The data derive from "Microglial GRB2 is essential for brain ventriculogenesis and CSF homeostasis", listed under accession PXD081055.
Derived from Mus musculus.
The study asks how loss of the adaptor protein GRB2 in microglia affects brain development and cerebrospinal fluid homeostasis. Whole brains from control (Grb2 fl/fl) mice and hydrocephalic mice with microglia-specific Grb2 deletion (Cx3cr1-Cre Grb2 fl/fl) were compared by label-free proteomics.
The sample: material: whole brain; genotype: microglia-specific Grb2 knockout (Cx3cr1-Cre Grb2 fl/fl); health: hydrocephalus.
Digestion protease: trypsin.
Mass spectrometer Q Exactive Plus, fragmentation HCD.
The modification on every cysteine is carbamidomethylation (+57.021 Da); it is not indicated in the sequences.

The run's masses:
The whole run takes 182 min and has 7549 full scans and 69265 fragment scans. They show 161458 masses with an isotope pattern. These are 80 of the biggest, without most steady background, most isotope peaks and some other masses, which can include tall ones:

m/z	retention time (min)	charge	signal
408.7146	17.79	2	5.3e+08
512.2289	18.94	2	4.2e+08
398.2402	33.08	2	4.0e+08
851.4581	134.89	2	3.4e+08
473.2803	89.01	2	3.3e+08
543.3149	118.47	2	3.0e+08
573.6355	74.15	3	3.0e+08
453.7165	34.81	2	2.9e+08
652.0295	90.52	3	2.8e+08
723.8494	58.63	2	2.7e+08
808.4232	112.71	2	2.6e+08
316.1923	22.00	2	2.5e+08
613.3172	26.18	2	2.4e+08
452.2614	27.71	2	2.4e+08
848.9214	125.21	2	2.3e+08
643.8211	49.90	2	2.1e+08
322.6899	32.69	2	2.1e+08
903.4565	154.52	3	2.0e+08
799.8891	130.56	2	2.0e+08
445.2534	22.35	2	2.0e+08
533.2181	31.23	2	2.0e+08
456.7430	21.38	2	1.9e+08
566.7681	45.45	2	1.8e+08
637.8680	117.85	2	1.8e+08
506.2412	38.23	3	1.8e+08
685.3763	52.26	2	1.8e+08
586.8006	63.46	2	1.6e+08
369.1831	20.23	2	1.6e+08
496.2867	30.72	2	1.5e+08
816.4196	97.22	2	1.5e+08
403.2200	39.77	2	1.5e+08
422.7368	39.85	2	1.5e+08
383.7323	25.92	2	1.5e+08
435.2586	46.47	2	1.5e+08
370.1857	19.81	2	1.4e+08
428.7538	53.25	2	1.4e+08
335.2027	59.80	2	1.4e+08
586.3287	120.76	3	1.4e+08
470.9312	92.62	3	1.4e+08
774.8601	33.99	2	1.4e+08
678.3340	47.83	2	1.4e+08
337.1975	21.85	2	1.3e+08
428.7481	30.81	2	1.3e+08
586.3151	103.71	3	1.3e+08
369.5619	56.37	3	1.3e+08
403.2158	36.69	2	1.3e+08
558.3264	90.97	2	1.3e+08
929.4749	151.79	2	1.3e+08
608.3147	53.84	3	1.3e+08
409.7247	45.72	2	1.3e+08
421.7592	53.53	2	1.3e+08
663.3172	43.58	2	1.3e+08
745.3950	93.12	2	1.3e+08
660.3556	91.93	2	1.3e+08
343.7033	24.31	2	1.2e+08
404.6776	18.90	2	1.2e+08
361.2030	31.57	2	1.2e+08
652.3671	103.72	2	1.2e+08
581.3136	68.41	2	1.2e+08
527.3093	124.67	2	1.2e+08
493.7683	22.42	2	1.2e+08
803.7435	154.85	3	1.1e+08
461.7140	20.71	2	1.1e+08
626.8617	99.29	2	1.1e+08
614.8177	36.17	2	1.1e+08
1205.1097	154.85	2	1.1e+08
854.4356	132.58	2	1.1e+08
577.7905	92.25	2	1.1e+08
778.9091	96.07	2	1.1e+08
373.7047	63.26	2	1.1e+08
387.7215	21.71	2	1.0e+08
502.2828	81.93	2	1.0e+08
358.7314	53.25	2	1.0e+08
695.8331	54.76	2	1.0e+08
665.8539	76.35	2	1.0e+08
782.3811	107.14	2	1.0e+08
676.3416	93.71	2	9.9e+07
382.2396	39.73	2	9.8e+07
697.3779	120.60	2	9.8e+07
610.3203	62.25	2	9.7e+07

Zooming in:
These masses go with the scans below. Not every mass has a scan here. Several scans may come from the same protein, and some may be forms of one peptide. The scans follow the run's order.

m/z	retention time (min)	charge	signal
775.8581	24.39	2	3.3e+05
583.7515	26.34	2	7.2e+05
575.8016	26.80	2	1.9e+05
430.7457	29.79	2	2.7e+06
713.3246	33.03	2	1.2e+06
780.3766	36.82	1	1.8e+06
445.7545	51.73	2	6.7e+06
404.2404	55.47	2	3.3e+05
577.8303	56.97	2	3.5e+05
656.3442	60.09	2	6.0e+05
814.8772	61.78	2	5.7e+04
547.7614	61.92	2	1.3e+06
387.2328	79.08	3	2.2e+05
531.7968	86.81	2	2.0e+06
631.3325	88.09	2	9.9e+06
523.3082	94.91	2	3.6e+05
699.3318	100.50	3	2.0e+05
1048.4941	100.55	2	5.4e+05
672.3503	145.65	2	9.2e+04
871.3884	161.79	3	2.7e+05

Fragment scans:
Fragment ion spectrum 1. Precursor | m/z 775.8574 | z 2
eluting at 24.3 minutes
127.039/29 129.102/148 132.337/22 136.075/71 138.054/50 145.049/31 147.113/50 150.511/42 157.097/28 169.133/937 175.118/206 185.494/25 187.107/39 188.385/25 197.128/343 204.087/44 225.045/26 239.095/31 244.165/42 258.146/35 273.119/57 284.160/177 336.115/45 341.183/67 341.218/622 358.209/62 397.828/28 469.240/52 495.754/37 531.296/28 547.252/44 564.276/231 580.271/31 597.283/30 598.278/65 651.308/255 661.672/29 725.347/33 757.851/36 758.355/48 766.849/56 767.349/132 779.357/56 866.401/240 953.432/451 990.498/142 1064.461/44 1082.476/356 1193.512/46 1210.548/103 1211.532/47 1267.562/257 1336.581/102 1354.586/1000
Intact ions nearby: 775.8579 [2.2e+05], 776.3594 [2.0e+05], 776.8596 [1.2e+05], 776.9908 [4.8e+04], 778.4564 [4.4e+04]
ID: PVSGQESSQSPYER (confidence 99%)
Peak labels: 136.075 Y immonium, 169.133 a2, 175.118 y1, 187.107 internal VS, 197.128 b2, 273.119 internal SGQ, 284.160 b3, 341.183 b4, 469.240 b5, 547.252 y4-NH3, 564.276 y4, 580.271 b6-H2O, 598.278 b6, 651.308 y5, 766.849 precursor-H2O++, 767.349 precursor-NH3++, 866.401 y7, 953.432 y8, 1064.461 y9-H2O, 1082.476 y9, 1193.512 y10-NH3, 1267.562 y11, 1336.581 y12-H2O, 1354.586 y12

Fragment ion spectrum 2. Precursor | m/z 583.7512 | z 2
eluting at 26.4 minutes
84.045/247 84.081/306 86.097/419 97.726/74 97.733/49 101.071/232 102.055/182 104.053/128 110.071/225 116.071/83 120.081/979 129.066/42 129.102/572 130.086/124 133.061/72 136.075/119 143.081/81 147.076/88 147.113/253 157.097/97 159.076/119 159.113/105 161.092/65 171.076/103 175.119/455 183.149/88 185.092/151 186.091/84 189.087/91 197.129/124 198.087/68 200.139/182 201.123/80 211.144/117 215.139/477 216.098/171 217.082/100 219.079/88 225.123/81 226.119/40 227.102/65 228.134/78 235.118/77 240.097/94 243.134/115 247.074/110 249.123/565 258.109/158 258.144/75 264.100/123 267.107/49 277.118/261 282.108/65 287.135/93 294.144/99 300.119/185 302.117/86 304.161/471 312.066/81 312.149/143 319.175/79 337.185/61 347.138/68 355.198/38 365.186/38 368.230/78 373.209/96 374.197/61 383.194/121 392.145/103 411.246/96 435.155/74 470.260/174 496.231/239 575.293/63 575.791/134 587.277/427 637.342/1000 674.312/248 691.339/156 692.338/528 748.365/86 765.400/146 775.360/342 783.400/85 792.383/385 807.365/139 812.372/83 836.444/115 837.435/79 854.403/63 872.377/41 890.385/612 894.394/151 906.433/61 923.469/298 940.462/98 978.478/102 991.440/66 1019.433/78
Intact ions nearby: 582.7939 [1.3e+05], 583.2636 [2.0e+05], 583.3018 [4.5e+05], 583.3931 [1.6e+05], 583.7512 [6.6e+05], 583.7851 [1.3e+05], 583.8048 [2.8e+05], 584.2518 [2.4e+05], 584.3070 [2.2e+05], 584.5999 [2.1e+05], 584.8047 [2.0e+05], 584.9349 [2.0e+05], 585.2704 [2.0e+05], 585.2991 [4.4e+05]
ID: FEDTSPADER (confidence 99%)
Peak labels: 84.045 E-H2O immonium, 102.055 E immonium, 120.081 F immonium, 175.119 y1, 249.123 a2, 277.118 b2, 287.135 y2-NH3, 294.144 y5++, 304.161 y2, 392.145 b3, 587.277 y5, 674.312 y6, 775.360 y7, 872.377 y8-H2O, 890.385 y8, 1019.433 y9

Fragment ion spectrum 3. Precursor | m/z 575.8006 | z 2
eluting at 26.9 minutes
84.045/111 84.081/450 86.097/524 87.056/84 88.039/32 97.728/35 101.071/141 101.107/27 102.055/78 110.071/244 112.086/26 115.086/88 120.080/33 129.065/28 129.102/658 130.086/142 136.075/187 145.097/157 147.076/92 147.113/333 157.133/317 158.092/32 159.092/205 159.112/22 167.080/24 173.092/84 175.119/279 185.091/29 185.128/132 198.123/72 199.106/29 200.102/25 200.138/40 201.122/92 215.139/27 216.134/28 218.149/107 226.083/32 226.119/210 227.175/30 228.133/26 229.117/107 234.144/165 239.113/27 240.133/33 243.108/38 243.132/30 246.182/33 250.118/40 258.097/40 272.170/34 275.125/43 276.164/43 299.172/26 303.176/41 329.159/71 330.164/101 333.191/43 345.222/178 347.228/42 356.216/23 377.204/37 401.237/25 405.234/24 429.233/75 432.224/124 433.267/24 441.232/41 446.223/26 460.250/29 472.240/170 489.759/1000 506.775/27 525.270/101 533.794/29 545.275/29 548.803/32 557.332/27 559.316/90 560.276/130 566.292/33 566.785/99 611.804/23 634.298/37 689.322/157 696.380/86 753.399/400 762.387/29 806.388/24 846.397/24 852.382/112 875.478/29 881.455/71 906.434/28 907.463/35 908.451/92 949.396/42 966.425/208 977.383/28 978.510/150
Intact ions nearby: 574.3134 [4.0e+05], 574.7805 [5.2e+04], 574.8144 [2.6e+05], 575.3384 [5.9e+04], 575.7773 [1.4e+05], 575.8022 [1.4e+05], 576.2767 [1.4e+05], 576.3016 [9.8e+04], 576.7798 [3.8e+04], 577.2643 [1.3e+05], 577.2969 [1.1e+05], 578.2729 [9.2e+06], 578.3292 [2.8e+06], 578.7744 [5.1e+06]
ID: TAPQGHVDLGR (confidence 99%)
Peak labels: 84.045 Q-NH3 immonium, 86.097 L/I immonium, 88.039 D immonium, 101.071 Q immonium, 110.071 H immonium, 112.086 R-NH3 immonium, 145.097 a2, 158.092 y1-NH3, 173.092 b2, 175.119 y1, 345.222 y3, 377.204 y7++, 432.224 y8-H2O++, 441.232 y8++, 460.250 y4, 489.759 y9++, 525.270 y10++, 559.316 y5, 696.380 y6, 753.399 y7, 806.388 b8, 881.455 y8, 978.510 y9

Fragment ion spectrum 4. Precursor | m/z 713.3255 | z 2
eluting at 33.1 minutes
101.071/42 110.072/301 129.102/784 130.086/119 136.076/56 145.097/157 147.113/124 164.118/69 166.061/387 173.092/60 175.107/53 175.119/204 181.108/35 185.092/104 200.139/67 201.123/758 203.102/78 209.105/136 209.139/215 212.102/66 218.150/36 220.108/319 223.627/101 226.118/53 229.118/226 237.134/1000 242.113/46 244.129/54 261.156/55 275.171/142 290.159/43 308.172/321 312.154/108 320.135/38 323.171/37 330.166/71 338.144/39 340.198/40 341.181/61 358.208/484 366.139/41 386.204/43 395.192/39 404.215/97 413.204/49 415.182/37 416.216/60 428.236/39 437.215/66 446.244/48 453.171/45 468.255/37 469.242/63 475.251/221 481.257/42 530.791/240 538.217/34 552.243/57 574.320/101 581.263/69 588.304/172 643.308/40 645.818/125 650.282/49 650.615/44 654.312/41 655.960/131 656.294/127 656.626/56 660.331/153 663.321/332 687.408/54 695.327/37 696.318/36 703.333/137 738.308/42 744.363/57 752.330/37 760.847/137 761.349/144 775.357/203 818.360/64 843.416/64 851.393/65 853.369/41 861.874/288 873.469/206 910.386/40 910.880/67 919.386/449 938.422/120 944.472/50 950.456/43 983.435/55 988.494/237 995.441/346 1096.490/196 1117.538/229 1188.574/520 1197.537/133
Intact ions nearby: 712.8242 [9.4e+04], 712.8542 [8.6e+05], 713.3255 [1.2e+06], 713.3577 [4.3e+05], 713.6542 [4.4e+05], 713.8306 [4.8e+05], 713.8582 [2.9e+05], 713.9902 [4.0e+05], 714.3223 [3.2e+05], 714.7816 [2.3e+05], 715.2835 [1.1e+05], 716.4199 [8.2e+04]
ID: DITTGYDSSQPNK (confidence 99%)
Peak labels: 101.071 Q immonium, 129.102 y1-H2O, 130.086 y1-NH3, 136.076 Y immonium, 147.113 y1, 201.123 a2, 229.118 b2, 244.129 y2-NH3, 261.156 y2, 312.154 b3-H2O, 330.166 b3, 340.198 y3-H2O, 341.181 y3-NH3, 358.208 y3, 413.204 b4-H2O, 468.255 y4-H2O, 469.242 y4-NH3, 643.308 y6-NH3, 660.331 y6, 775.357 y7, 938.422 y8, 995.441 y9, 1096.490 y10, 1197.537 y11

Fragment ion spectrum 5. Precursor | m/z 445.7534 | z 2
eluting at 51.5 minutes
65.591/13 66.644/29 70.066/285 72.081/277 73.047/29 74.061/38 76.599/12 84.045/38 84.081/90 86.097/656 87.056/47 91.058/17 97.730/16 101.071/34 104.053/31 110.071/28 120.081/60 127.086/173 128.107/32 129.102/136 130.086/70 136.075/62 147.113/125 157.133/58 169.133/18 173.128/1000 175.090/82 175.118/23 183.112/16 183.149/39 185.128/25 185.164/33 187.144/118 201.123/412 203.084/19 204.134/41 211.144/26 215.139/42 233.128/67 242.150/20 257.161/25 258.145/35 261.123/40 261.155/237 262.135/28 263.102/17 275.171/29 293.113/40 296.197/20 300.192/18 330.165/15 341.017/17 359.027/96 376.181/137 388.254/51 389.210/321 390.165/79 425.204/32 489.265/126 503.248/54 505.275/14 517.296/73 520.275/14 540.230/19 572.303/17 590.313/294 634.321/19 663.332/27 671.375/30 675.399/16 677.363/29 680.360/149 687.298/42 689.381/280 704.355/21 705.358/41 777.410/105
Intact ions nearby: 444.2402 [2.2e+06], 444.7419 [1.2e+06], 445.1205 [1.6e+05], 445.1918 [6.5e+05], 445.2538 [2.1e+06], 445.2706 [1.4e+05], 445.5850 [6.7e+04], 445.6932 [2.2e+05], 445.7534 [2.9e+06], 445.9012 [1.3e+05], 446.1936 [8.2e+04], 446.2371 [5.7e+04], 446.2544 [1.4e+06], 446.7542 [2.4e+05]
ID: LPYELQK (confidence 99%)
Peak labels: 70.066 P immonium, 84.045 E-H2O immonium, 84.081 K-NH3 immonium, 86.097 L/I immonium, 101.071 Q immonium, 129.102 y1-H2O, 130.086 y1-NH3, 136.075 Y immonium, 147.113 y1, 183.149 a2, 211.144 b2, 257.161 y2-H2O, 258.145 y2-NH3, 275.171 y2, 388.254 y3, 389.210 y6++, 390.165 internal PYE, 503.248 b4, 517.296 y4, 663.332 y5-NH3, 680.360 y5, 777.410 y6

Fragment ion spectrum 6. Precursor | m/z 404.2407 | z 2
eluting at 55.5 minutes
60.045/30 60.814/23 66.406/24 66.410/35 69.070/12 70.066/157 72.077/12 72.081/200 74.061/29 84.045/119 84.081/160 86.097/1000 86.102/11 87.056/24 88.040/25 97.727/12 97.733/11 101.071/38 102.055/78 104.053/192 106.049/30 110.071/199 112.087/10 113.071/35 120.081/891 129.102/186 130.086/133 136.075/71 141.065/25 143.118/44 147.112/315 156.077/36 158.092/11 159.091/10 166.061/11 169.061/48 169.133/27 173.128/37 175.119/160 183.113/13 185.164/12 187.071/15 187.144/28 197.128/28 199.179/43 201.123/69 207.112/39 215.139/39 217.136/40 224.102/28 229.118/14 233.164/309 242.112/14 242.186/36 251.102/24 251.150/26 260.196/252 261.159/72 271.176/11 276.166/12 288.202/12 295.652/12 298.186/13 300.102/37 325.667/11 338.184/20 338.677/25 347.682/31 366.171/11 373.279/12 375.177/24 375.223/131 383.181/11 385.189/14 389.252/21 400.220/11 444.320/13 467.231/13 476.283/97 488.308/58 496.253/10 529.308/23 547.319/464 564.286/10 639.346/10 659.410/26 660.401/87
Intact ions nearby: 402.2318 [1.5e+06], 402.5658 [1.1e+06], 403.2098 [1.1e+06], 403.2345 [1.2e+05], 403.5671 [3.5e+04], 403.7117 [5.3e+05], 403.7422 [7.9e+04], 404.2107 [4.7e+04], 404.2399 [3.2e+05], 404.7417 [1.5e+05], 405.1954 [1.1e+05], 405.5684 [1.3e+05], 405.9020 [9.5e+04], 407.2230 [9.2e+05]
ID: FLASTLR (confidence 99%)
Peak labels: 60.045 S immonium, 74.061 T immonium, 86.097 L/I immonium, 112.087 R-NH3 immonium, 120.081 F immonium, 158.092 y1-NH3, 175.119 y1, 187.144 internal TL-CO, 197.128 internal TL-H2O, 215.139 internal TL, 233.164 a2, 261.159 b2, 271.176 y2-NH3, 288.202 y2, 389.252 y3, 476.283 y4, 529.308 y5-H2O, 547.319 y5, 660.401 y6

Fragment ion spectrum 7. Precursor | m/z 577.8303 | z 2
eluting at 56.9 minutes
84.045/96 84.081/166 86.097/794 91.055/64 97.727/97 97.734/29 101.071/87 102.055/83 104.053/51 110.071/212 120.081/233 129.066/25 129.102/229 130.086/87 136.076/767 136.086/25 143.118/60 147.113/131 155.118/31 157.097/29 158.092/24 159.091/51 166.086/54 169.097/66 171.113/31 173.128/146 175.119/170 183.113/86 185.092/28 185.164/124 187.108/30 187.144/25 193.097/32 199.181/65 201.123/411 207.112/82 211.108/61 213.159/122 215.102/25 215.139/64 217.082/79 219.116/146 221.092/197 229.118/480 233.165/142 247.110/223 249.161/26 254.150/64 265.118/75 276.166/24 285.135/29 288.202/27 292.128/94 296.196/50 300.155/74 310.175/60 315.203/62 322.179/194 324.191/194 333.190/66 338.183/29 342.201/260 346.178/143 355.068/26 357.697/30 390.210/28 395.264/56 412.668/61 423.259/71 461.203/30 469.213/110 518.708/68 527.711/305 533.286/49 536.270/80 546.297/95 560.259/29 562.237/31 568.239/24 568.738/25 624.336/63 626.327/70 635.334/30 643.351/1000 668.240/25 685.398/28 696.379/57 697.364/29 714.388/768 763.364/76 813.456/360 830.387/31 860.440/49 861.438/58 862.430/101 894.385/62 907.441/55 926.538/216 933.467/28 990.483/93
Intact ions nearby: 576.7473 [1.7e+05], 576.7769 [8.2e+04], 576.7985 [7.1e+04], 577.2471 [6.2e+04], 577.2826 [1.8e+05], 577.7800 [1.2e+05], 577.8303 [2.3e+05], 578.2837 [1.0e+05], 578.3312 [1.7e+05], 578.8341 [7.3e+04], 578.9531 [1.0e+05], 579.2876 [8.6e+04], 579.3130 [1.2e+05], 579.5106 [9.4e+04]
ID: EVLVAPGVSQR (confidence 99%)
Peak labels: 84.045 E-H2O immonium, 86.097 L/I immonium, 101.071 Q immonium, 102.055 a1, 129.102 internal GV-CO, 143.118 internal VA-CO, 157.097 internal GV, 158.092 y1-NH3, 169.097 internal AP, 171.113 internal VA, 175.119 y1, 185.164 internal VL-CO, 187.108 internal VS, 201.123 a2, 211.108 b2-H2O, 213.159 internal VL, 229.118 b2, 254.150 internal PGV, 322.179 y6++, 324.191 b3-H2O, 342.201 b3, 357.697 y7++, 390.210 y3, 423.259 b4-H2O, 546.297 y5, 626.327 y6-NH3, 643.351 y6, 696.379 y7-H2O, 697.364 y7-NH3, 714.388 y7, 813.456 y8, 926.538 y9
Likely also present: YGAVEETAWK (2+, m/z 577.28): 147.113 y1, 221.092 b2, 292.128 b3, 333.190 y2, 763.364 y6, 862.430 y7, 933.467 y8, 990.483 y9

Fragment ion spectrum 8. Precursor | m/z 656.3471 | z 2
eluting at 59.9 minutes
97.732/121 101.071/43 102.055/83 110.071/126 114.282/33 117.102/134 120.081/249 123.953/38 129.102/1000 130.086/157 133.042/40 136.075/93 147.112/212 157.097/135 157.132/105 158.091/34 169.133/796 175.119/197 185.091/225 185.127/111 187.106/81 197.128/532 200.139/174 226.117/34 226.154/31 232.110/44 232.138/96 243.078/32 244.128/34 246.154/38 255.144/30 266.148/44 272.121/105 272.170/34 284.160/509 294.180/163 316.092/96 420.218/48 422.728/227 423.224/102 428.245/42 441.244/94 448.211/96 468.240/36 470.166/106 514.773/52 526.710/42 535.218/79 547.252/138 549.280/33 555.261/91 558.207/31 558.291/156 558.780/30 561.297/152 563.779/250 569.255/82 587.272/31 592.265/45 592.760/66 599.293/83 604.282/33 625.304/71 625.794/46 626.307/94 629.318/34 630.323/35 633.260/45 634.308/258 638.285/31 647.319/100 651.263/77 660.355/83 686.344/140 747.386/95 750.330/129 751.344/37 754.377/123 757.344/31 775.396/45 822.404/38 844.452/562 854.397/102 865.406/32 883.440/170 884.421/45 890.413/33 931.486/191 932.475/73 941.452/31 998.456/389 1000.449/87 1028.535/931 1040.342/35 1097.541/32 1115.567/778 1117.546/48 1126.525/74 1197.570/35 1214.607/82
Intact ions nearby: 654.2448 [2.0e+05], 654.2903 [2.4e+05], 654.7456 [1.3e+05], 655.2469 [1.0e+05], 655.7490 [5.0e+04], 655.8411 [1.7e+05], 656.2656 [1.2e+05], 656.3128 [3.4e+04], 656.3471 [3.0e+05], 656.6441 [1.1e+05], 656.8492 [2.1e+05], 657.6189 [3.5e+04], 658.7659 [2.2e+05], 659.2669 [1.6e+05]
ID: PVSPSPSVLSEGR (confidence 99%)
Peak labels: 102.055 E immonium, 157.097 internal SP-CO, 158.091 y1-NH3, 169.133 a2, 175.119 y1, 185.091 internal SP, 187.106 internal VS, 197.128 b2, 232.138 y2, 266.148 b3-H2O, 272.121 internal SPS, 284.160 b3, 422.728 y8++, 448.211 y4, 468.240 b5, 514.773 y10++, 549.280 y11-H2O++, 558.291 y11++, 561.297 y5, 634.308 b7-H2O, 660.355 y6, 747.386 y7, 844.452 y8, 931.486 y9, 1028.535 y10, 1097.541 y11-H2O, 1115.567 y11

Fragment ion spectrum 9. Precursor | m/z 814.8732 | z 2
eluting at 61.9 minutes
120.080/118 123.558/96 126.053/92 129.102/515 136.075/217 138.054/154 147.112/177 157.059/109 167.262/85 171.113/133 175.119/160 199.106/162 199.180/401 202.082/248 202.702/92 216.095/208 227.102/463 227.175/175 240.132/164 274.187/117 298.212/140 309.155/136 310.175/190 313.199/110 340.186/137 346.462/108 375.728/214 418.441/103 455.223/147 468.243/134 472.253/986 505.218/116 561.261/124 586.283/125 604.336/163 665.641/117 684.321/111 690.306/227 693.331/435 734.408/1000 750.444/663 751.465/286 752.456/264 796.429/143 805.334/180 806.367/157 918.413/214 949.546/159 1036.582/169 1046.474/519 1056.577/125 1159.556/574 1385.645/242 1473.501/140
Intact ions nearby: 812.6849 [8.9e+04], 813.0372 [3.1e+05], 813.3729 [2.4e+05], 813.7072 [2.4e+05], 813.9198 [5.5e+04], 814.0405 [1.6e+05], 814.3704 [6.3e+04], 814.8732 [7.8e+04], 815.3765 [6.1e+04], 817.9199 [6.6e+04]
ID: NEPELQLDEEQER (confidence 99%)
Peak labels: 175.119 y1, 216.095 a2, 340.186 internal PEL, 468.243 internal PELQ, 561.261 y4, 684.321 y11-H2O++, 690.306 y5, 693.331 y11++, 805.334 y6, 806.367 precursor-NH3++, 918.413 y7, 1046.474 y8, 1159.556 y9, 1385.645 y11

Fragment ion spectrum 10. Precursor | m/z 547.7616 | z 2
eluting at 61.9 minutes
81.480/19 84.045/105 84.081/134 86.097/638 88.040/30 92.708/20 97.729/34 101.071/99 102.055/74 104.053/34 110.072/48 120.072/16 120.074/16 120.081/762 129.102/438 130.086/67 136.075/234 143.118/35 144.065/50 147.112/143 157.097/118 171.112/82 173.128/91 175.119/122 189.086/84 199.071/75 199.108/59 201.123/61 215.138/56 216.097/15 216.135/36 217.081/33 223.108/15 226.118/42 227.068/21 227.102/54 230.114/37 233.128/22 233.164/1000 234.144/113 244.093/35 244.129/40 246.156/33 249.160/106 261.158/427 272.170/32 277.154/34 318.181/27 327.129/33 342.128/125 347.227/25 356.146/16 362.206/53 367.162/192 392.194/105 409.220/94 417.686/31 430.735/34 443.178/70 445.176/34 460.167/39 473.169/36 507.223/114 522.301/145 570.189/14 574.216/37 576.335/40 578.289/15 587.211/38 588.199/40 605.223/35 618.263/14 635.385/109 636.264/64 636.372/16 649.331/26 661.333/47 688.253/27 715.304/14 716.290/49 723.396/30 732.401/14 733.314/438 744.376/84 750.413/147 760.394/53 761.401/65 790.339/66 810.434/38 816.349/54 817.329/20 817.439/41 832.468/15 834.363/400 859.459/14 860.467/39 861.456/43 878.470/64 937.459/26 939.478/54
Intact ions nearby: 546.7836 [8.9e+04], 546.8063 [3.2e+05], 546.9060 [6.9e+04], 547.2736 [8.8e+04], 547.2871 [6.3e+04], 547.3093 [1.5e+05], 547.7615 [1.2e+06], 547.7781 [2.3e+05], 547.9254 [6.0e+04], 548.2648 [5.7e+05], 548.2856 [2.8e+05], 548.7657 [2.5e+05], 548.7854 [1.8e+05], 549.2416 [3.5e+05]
ID: FITPEDMNK (confidence 99%)
Peak labels: 84.045 E-H2O immonium, 84.081 K-NH3 immonium, 86.097 L/I immonium, 88.040 D immonium, 102.055 E immonium, 104.053 M immonium, 120.081 F immonium, 129.102 y1-H2O, 130.086 y1-NH3, 147.112 y1, 171.112 internal TP-CO, 199.108 internal TP, 215.138 internal IT, 227.102 internal PE, 233.164 a2, 244.129 y2-NH3, 261.158 b2, 342.128 internal PED, 362.206 b3, 367.162 y6++, 392.194 y3, 417.686 y7++, 443.178 internal TPED, 473.169 internal PEDM, 507.223 y4, 587.211 internal PEDMN, 636.264 y5, 715.304 y6-H2O, 716.290 y6-NH3, 733.314 y6, 816.349 b7-H2O, 817.329 y7-NH3, 834.363 b7

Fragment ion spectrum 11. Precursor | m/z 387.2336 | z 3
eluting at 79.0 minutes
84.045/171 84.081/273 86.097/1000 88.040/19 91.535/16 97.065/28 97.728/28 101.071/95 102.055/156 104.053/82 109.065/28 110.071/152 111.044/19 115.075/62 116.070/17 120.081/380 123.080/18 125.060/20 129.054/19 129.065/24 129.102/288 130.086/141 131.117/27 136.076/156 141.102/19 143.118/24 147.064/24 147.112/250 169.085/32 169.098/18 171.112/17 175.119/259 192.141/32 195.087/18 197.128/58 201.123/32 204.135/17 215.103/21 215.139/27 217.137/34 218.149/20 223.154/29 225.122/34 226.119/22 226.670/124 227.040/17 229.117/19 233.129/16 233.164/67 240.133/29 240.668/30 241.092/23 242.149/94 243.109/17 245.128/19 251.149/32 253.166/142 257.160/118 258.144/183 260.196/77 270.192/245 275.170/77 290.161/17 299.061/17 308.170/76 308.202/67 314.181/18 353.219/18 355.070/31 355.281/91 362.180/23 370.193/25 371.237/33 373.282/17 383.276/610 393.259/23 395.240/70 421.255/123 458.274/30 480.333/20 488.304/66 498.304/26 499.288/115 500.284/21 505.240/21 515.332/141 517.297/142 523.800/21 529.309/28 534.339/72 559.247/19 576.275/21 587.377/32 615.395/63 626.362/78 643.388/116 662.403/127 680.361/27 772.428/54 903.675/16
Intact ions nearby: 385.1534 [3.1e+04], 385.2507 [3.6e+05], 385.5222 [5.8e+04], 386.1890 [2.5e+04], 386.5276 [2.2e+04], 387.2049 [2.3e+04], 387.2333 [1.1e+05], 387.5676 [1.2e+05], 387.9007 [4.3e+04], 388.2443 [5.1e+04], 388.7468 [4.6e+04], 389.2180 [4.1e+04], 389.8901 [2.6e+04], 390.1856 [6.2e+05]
Against scan 5, this peptide measures about 269.19 Da heavier. Shared peaks include scan 5's y1, y2, y4 and y5. Moved by the same mass, divided by the ion's charge: scan 5's b2 to 480.333 (b4 here), b4 to 772.428 (b6 here), y6++ to 523.800 (y8++ here).
ID: IRLPYELQK (confidence 99%)
Peak labels: 84.045 E-H2O immonium, 84.081 K-NH3 immonium, 86.097 L/I immonium, 101.071 Q immonium, 102.055 E immonium, 129.102 y1-H2O, 130.086 y1-NH3, 136.076 Y immonium, 147.112 y1, 192.141 b3++, 240.668 b4++, 242.149 internal LQ, 253.166 b2-NH3, 257.160 y2-H2O, 258.144 y2-NH3, 270.192 b2, 275.170 y2, 355.281 a3, 383.276 b3, 480.333 b4, 499.288 y4-H2O, 517.297 y4, 523.800 y8++, 615.395 a5, 626.362 b5-NH3, 643.388 b5, 680.361 y5, 772.428 b6
Likely also present: NKDFAVDIIK (3+, m/z 388.22): 260.196 y2, 373.282 y3, 488.304 y4, 505.240 b4, 576.275 b5, 587.377 y5

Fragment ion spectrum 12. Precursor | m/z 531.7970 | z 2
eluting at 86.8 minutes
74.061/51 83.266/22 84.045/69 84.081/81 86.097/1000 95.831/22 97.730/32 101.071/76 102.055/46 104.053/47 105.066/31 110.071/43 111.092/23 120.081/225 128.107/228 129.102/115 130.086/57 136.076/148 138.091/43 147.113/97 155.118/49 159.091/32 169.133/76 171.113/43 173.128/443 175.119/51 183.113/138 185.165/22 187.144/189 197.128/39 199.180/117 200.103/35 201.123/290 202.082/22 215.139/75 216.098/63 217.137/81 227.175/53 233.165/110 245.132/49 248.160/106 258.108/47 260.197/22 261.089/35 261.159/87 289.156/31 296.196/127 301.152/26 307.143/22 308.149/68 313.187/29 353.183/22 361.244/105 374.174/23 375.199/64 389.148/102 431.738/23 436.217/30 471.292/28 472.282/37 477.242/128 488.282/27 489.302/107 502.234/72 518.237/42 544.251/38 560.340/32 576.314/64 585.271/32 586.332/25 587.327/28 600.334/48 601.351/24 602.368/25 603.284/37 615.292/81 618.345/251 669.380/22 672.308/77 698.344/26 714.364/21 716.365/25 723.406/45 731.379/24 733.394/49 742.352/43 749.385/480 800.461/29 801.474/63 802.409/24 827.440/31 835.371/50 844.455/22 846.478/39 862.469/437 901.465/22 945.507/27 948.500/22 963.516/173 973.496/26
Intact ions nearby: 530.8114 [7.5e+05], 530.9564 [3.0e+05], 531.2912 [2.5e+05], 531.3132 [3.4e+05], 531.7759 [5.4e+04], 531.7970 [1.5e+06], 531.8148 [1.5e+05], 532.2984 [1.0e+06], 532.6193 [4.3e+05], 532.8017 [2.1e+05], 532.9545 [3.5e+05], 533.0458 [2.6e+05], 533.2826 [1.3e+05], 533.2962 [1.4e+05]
ID: VTLMEQLTK (confidence 99%)
Peak labels: 74.061 T immonium, 84.045 E-H2O immonium, 84.081 K-NH3 immonium, 86.097 L/I immonium, 101.071 Q immonium, 102.055 E immonium, 104.053 M immonium, 129.102 y1-H2O, 130.086 y1-NH3, 147.113 y1, 173.128 a2, 183.113 b2-H2O, 187.144 internal TL-CO, 197.128 internal TL-H2O, 201.123 b2, 215.139 internal TL, 217.137 internal LM-CO, 245.132 internal LM, 248.160 y2, 258.108 internal EQ, 261.089 internal ME, 296.196 b3-H2O, 361.244 y3, 374.174 internal LME, 375.199 y6++, 389.148 internal MEQ, 431.738 y7++, 471.292 y4-H2O, 489.302 y4, 502.234 internal LMEQ, 600.334 y5-H2O, 618.345 y5, 731.379 y6-H2O, 749.385 y6, 844.455 y7-H2O, 862.469 y7, 945.507 y8-H2O, 963.516 y8

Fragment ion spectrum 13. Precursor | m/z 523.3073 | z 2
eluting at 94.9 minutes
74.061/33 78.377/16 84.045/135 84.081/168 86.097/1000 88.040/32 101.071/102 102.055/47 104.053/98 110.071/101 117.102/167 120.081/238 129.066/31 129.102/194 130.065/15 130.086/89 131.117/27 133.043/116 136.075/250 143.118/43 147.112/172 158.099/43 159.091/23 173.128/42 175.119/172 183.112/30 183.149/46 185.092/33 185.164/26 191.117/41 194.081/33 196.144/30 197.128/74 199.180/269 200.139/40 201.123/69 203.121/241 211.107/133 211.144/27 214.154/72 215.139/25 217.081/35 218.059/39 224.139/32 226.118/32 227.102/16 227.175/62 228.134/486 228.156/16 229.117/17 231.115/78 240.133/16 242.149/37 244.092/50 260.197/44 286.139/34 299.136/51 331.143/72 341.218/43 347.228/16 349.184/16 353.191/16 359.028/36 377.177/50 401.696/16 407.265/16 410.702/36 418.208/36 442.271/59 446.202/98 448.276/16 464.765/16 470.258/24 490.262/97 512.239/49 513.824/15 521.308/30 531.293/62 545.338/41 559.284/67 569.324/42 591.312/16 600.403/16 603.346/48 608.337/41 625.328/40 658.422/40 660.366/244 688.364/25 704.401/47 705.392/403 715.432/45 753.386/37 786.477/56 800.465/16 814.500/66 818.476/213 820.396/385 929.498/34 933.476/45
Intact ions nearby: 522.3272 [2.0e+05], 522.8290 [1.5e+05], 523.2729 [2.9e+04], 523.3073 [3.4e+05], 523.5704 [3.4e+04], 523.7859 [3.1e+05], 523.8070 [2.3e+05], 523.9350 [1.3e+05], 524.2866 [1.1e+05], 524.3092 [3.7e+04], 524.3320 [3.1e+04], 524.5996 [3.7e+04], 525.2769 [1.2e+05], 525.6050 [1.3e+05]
ID: VQLPSNFLK (confidence 99%)
Peak labels: 84.045 Q-NH3 immonium, 84.081 K-NH3 immonium, 86.097 L/I immonium, 101.071 Q immonium, 120.081 F immonium, 129.102 y1-H2O, 130.086 y1-NH3, 147.112 y1, 200.139 a2, 211.107 b2-NH3, 228.134 b2, 260.197 y2, 299.136 internal PSN, 341.218 b3, 407.265 y3, 446.202 internal PSNF, 464.765 y8-H2O++, 521.308 y4, 559.284 internal PSNFL, 591.312 y5-NH3, 608.337 y5, 688.364 y6-NH3, 705.392 y6, 800.465 y7-H2O, 818.476 y7

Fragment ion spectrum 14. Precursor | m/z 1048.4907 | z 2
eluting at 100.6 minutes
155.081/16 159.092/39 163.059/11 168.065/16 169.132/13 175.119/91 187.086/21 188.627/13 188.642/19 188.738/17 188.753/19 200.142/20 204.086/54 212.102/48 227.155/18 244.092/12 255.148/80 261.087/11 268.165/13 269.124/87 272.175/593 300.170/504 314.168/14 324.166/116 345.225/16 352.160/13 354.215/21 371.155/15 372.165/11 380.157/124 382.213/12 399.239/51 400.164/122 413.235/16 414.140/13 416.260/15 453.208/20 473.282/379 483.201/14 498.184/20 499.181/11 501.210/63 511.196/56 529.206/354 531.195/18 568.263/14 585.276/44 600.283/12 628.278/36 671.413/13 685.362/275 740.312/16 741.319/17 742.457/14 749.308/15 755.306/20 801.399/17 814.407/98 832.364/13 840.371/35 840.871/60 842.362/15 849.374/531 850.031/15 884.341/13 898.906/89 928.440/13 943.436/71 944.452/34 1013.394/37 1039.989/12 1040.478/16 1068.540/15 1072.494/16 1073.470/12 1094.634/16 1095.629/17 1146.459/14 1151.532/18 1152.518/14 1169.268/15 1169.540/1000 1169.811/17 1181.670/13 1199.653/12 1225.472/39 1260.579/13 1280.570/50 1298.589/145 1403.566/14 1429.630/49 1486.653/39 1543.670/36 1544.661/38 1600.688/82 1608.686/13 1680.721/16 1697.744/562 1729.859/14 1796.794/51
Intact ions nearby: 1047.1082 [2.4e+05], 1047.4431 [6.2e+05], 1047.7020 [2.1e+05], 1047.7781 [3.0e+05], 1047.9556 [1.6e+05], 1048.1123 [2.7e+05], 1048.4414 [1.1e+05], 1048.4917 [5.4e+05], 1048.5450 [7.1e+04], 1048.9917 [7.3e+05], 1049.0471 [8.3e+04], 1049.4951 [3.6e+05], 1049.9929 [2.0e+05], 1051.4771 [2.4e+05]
ID: WIVPGGGMEPEEEPDGAAVR (confidence 99%)
Peak labels: 155.081 internal PG, 159.092 W immonium, 175.119 y1, 212.102 internal PGG, 244.092 internal DGA, 269.124 internal PGGG, 272.175 a2, 300.170 b2, 345.225 y3, 399.239 b3, 400.164 internal PGGGM, 416.260 y4, 473.282 y5, 529.206 internal PGGGME, 585.276 y11++, 685.362 y7, 814.407 y8, 840.371 y17-H2O++, 840.871 y17-NH3++, 849.374 y17++, 898.906 y18++, 943.436 y9, 1039.989 precursor-NH3++, 1072.494 y10, 1151.532 y11-H2O, 1152.518 y11-NH3, 1169.540 y11, 1280.570 y12-H2O, 1298.589 y12, 1429.630 y13, 1486.653 y14, 1543.670 y15, 1544.661 y15 M+1, 1600.688 y16, 1680.721 b16, 1697.744 y17, 1796.794 y18

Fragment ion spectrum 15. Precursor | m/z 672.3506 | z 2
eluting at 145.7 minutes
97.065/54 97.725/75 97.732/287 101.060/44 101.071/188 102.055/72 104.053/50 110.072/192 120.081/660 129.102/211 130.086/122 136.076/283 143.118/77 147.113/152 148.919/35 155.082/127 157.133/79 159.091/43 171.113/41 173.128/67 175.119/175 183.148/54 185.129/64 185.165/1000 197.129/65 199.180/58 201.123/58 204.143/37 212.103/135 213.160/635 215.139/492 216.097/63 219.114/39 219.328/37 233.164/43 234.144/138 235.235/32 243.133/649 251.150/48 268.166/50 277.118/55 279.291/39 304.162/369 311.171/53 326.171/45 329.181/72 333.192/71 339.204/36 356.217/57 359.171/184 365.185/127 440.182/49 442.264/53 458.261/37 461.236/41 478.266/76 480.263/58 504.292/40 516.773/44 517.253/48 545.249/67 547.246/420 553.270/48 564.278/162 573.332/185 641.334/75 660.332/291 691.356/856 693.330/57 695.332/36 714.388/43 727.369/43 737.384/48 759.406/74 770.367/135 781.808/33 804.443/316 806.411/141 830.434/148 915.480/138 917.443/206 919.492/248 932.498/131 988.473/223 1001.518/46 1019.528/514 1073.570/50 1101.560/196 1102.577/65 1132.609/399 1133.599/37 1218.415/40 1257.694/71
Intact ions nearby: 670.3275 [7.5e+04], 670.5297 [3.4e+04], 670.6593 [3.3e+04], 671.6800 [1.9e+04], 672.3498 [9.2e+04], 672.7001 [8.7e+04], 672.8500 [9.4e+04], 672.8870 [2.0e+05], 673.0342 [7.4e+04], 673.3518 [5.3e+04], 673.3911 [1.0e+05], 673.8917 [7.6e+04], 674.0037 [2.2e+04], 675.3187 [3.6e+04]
ID: LELAFEYLMSK (confidence 99%)
Peak labels: 102.055 E immonium, 104.053 M immonium, 120.081 F immonium, 129.102 y1-H2O, 130.086 y1-NH3, 136.076 Y immonium, 147.113 y1, 215.139 a2, 234.144 y2, 243.133 b2, 356.217 b3, 365.185 y3, 440.182 internal FEY, 461.236 y4-NH3, 478.266 y4, 641.334 y5, 770.367 y6, 917.443 y7, 988.473 y8, 1101.560 y9
Likely also present: GNAELAHILPGLAVLGADER (3+, m/z 672.70): 175.119 y1, 304.162 y2, 547.246 y5, 660.332 y6, 693.330 b7, 806.411 b8, 830.434 y8, 919.492 b9, 1073.570 b11, 1257.694 b13

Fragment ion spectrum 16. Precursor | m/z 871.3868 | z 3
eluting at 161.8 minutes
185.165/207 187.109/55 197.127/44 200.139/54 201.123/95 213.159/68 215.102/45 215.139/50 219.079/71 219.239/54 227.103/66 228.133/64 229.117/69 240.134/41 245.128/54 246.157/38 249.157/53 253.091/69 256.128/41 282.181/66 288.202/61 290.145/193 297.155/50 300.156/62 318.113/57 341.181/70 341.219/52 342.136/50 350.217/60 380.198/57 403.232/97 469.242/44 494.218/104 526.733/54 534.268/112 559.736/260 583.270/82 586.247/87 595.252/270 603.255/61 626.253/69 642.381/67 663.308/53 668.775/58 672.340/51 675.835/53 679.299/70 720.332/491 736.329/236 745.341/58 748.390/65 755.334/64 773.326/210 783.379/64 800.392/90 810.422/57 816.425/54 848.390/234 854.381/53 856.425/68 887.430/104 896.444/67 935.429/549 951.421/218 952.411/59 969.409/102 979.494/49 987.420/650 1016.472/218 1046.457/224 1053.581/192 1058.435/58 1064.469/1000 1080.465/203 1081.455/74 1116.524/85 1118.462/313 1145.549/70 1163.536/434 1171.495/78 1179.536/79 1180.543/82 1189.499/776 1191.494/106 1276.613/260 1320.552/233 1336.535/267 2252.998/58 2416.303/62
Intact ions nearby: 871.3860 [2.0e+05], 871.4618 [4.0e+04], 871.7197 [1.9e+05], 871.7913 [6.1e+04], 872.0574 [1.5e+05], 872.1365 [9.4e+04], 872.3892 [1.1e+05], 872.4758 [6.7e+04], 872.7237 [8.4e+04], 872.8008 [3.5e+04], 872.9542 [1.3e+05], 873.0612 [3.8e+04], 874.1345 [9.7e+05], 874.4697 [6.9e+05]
ID: ELHDMFVDMAM[+15.9949]LVESQGEMIDR (confidence 99%)
Peak labels: 185.165 internal LV-CO, 187.109 internal VD-CO, 201.123 internal VE-CO, 213.159 internal LV, 215.102 internal VD, 215.139 a2, 219.079 internal AM[+15.9949], 229.117 internal VE, 253.091 internal HD, 290.145 y2, 318.113 internal DMA, 380.198 b3, 403.232 y3, 494.218 b8++, 534.268 y4, 559.736 b9++, 586.247 b10-H2O++, 595.252 b10++, 626.253 b5, 663.308 y5, 668.775 b11++, 720.332 y6, 773.326 b6, 848.390 y7, 854.381 b7-H2O, 935.429 y8, 969.409 b8-H2O, 987.420 b8, 1046.457 y9-H2O, 1064.469 y9, 1118.462 b9, 1163.536 y10, 1171.495 b10-H2O, 1189.499 b10, 1276.613 y11, 1336.535 b11

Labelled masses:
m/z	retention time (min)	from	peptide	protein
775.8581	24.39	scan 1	PVSGQESSQSPYER	Sec31a
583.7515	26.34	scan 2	FEDTSPADER	Trap1
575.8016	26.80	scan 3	TAPQGHVDLGR	Fdps
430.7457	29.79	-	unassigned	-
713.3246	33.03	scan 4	DITTGYDSSQPNK	Pgm2l1
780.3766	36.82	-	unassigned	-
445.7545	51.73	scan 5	LPYELQK	Hspa4l
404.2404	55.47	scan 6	FLASTLR	Nwd2
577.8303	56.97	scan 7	EVLVAPGVSQR	Cadps2
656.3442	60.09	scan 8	PVSPSPSVLSEGR	Cadps2
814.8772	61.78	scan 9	NEPELQLDEEQER	Cadps2
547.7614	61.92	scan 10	FITPEDMNK	Hspa4l
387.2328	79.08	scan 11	IRLPYELQK	Hspa4l
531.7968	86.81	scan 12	VTLMEQLTK	Pgm2l1
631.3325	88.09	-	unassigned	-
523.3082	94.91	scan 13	VQLPSNFLK	Nwd2
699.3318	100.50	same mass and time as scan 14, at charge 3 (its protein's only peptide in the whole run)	WIVPGGGMEPEEEPDGAAVR	Nudt10 (rests on one peptide)
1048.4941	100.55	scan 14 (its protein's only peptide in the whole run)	WIVPGGGMEPEEEPDGAAVR	Nudt10 (rests on one peptide)
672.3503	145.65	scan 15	LELAFEYLMSK	Snx17
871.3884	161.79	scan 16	ELHDMFVDMAM[+15.9949]LVESQGEMIDR	Stx1b

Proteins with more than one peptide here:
- Scans 4 and 12: 2 peptides of Glucose 1,6-bisphosphate synthase (Pgm2l1, Q8CAA7). These scans cover residues 468-476 and 529-541 of its 621 residues.
- Scans 5, 10 and 11: 3 peptides of Heat shock 70 kDa protein 4L (Hspa4l, P48722). These scans cover residues 85-93 and 642-650 of its 838 residues.
- Scans 6 and 13: 2 peptides of NACHT and WD repeat domain-containing protein 2 (Nwd2, Q6P5U7). These scans cover residues 891-897 and 1517-1525 of its 1742 residues.
- Scans 7, 8 and 9: 3 peptides of Calcium-dependent secretion activator 2 (Cadps2, Q8BYR5). These scans cover residues 21-31 and 59-84 of its 1297 residues.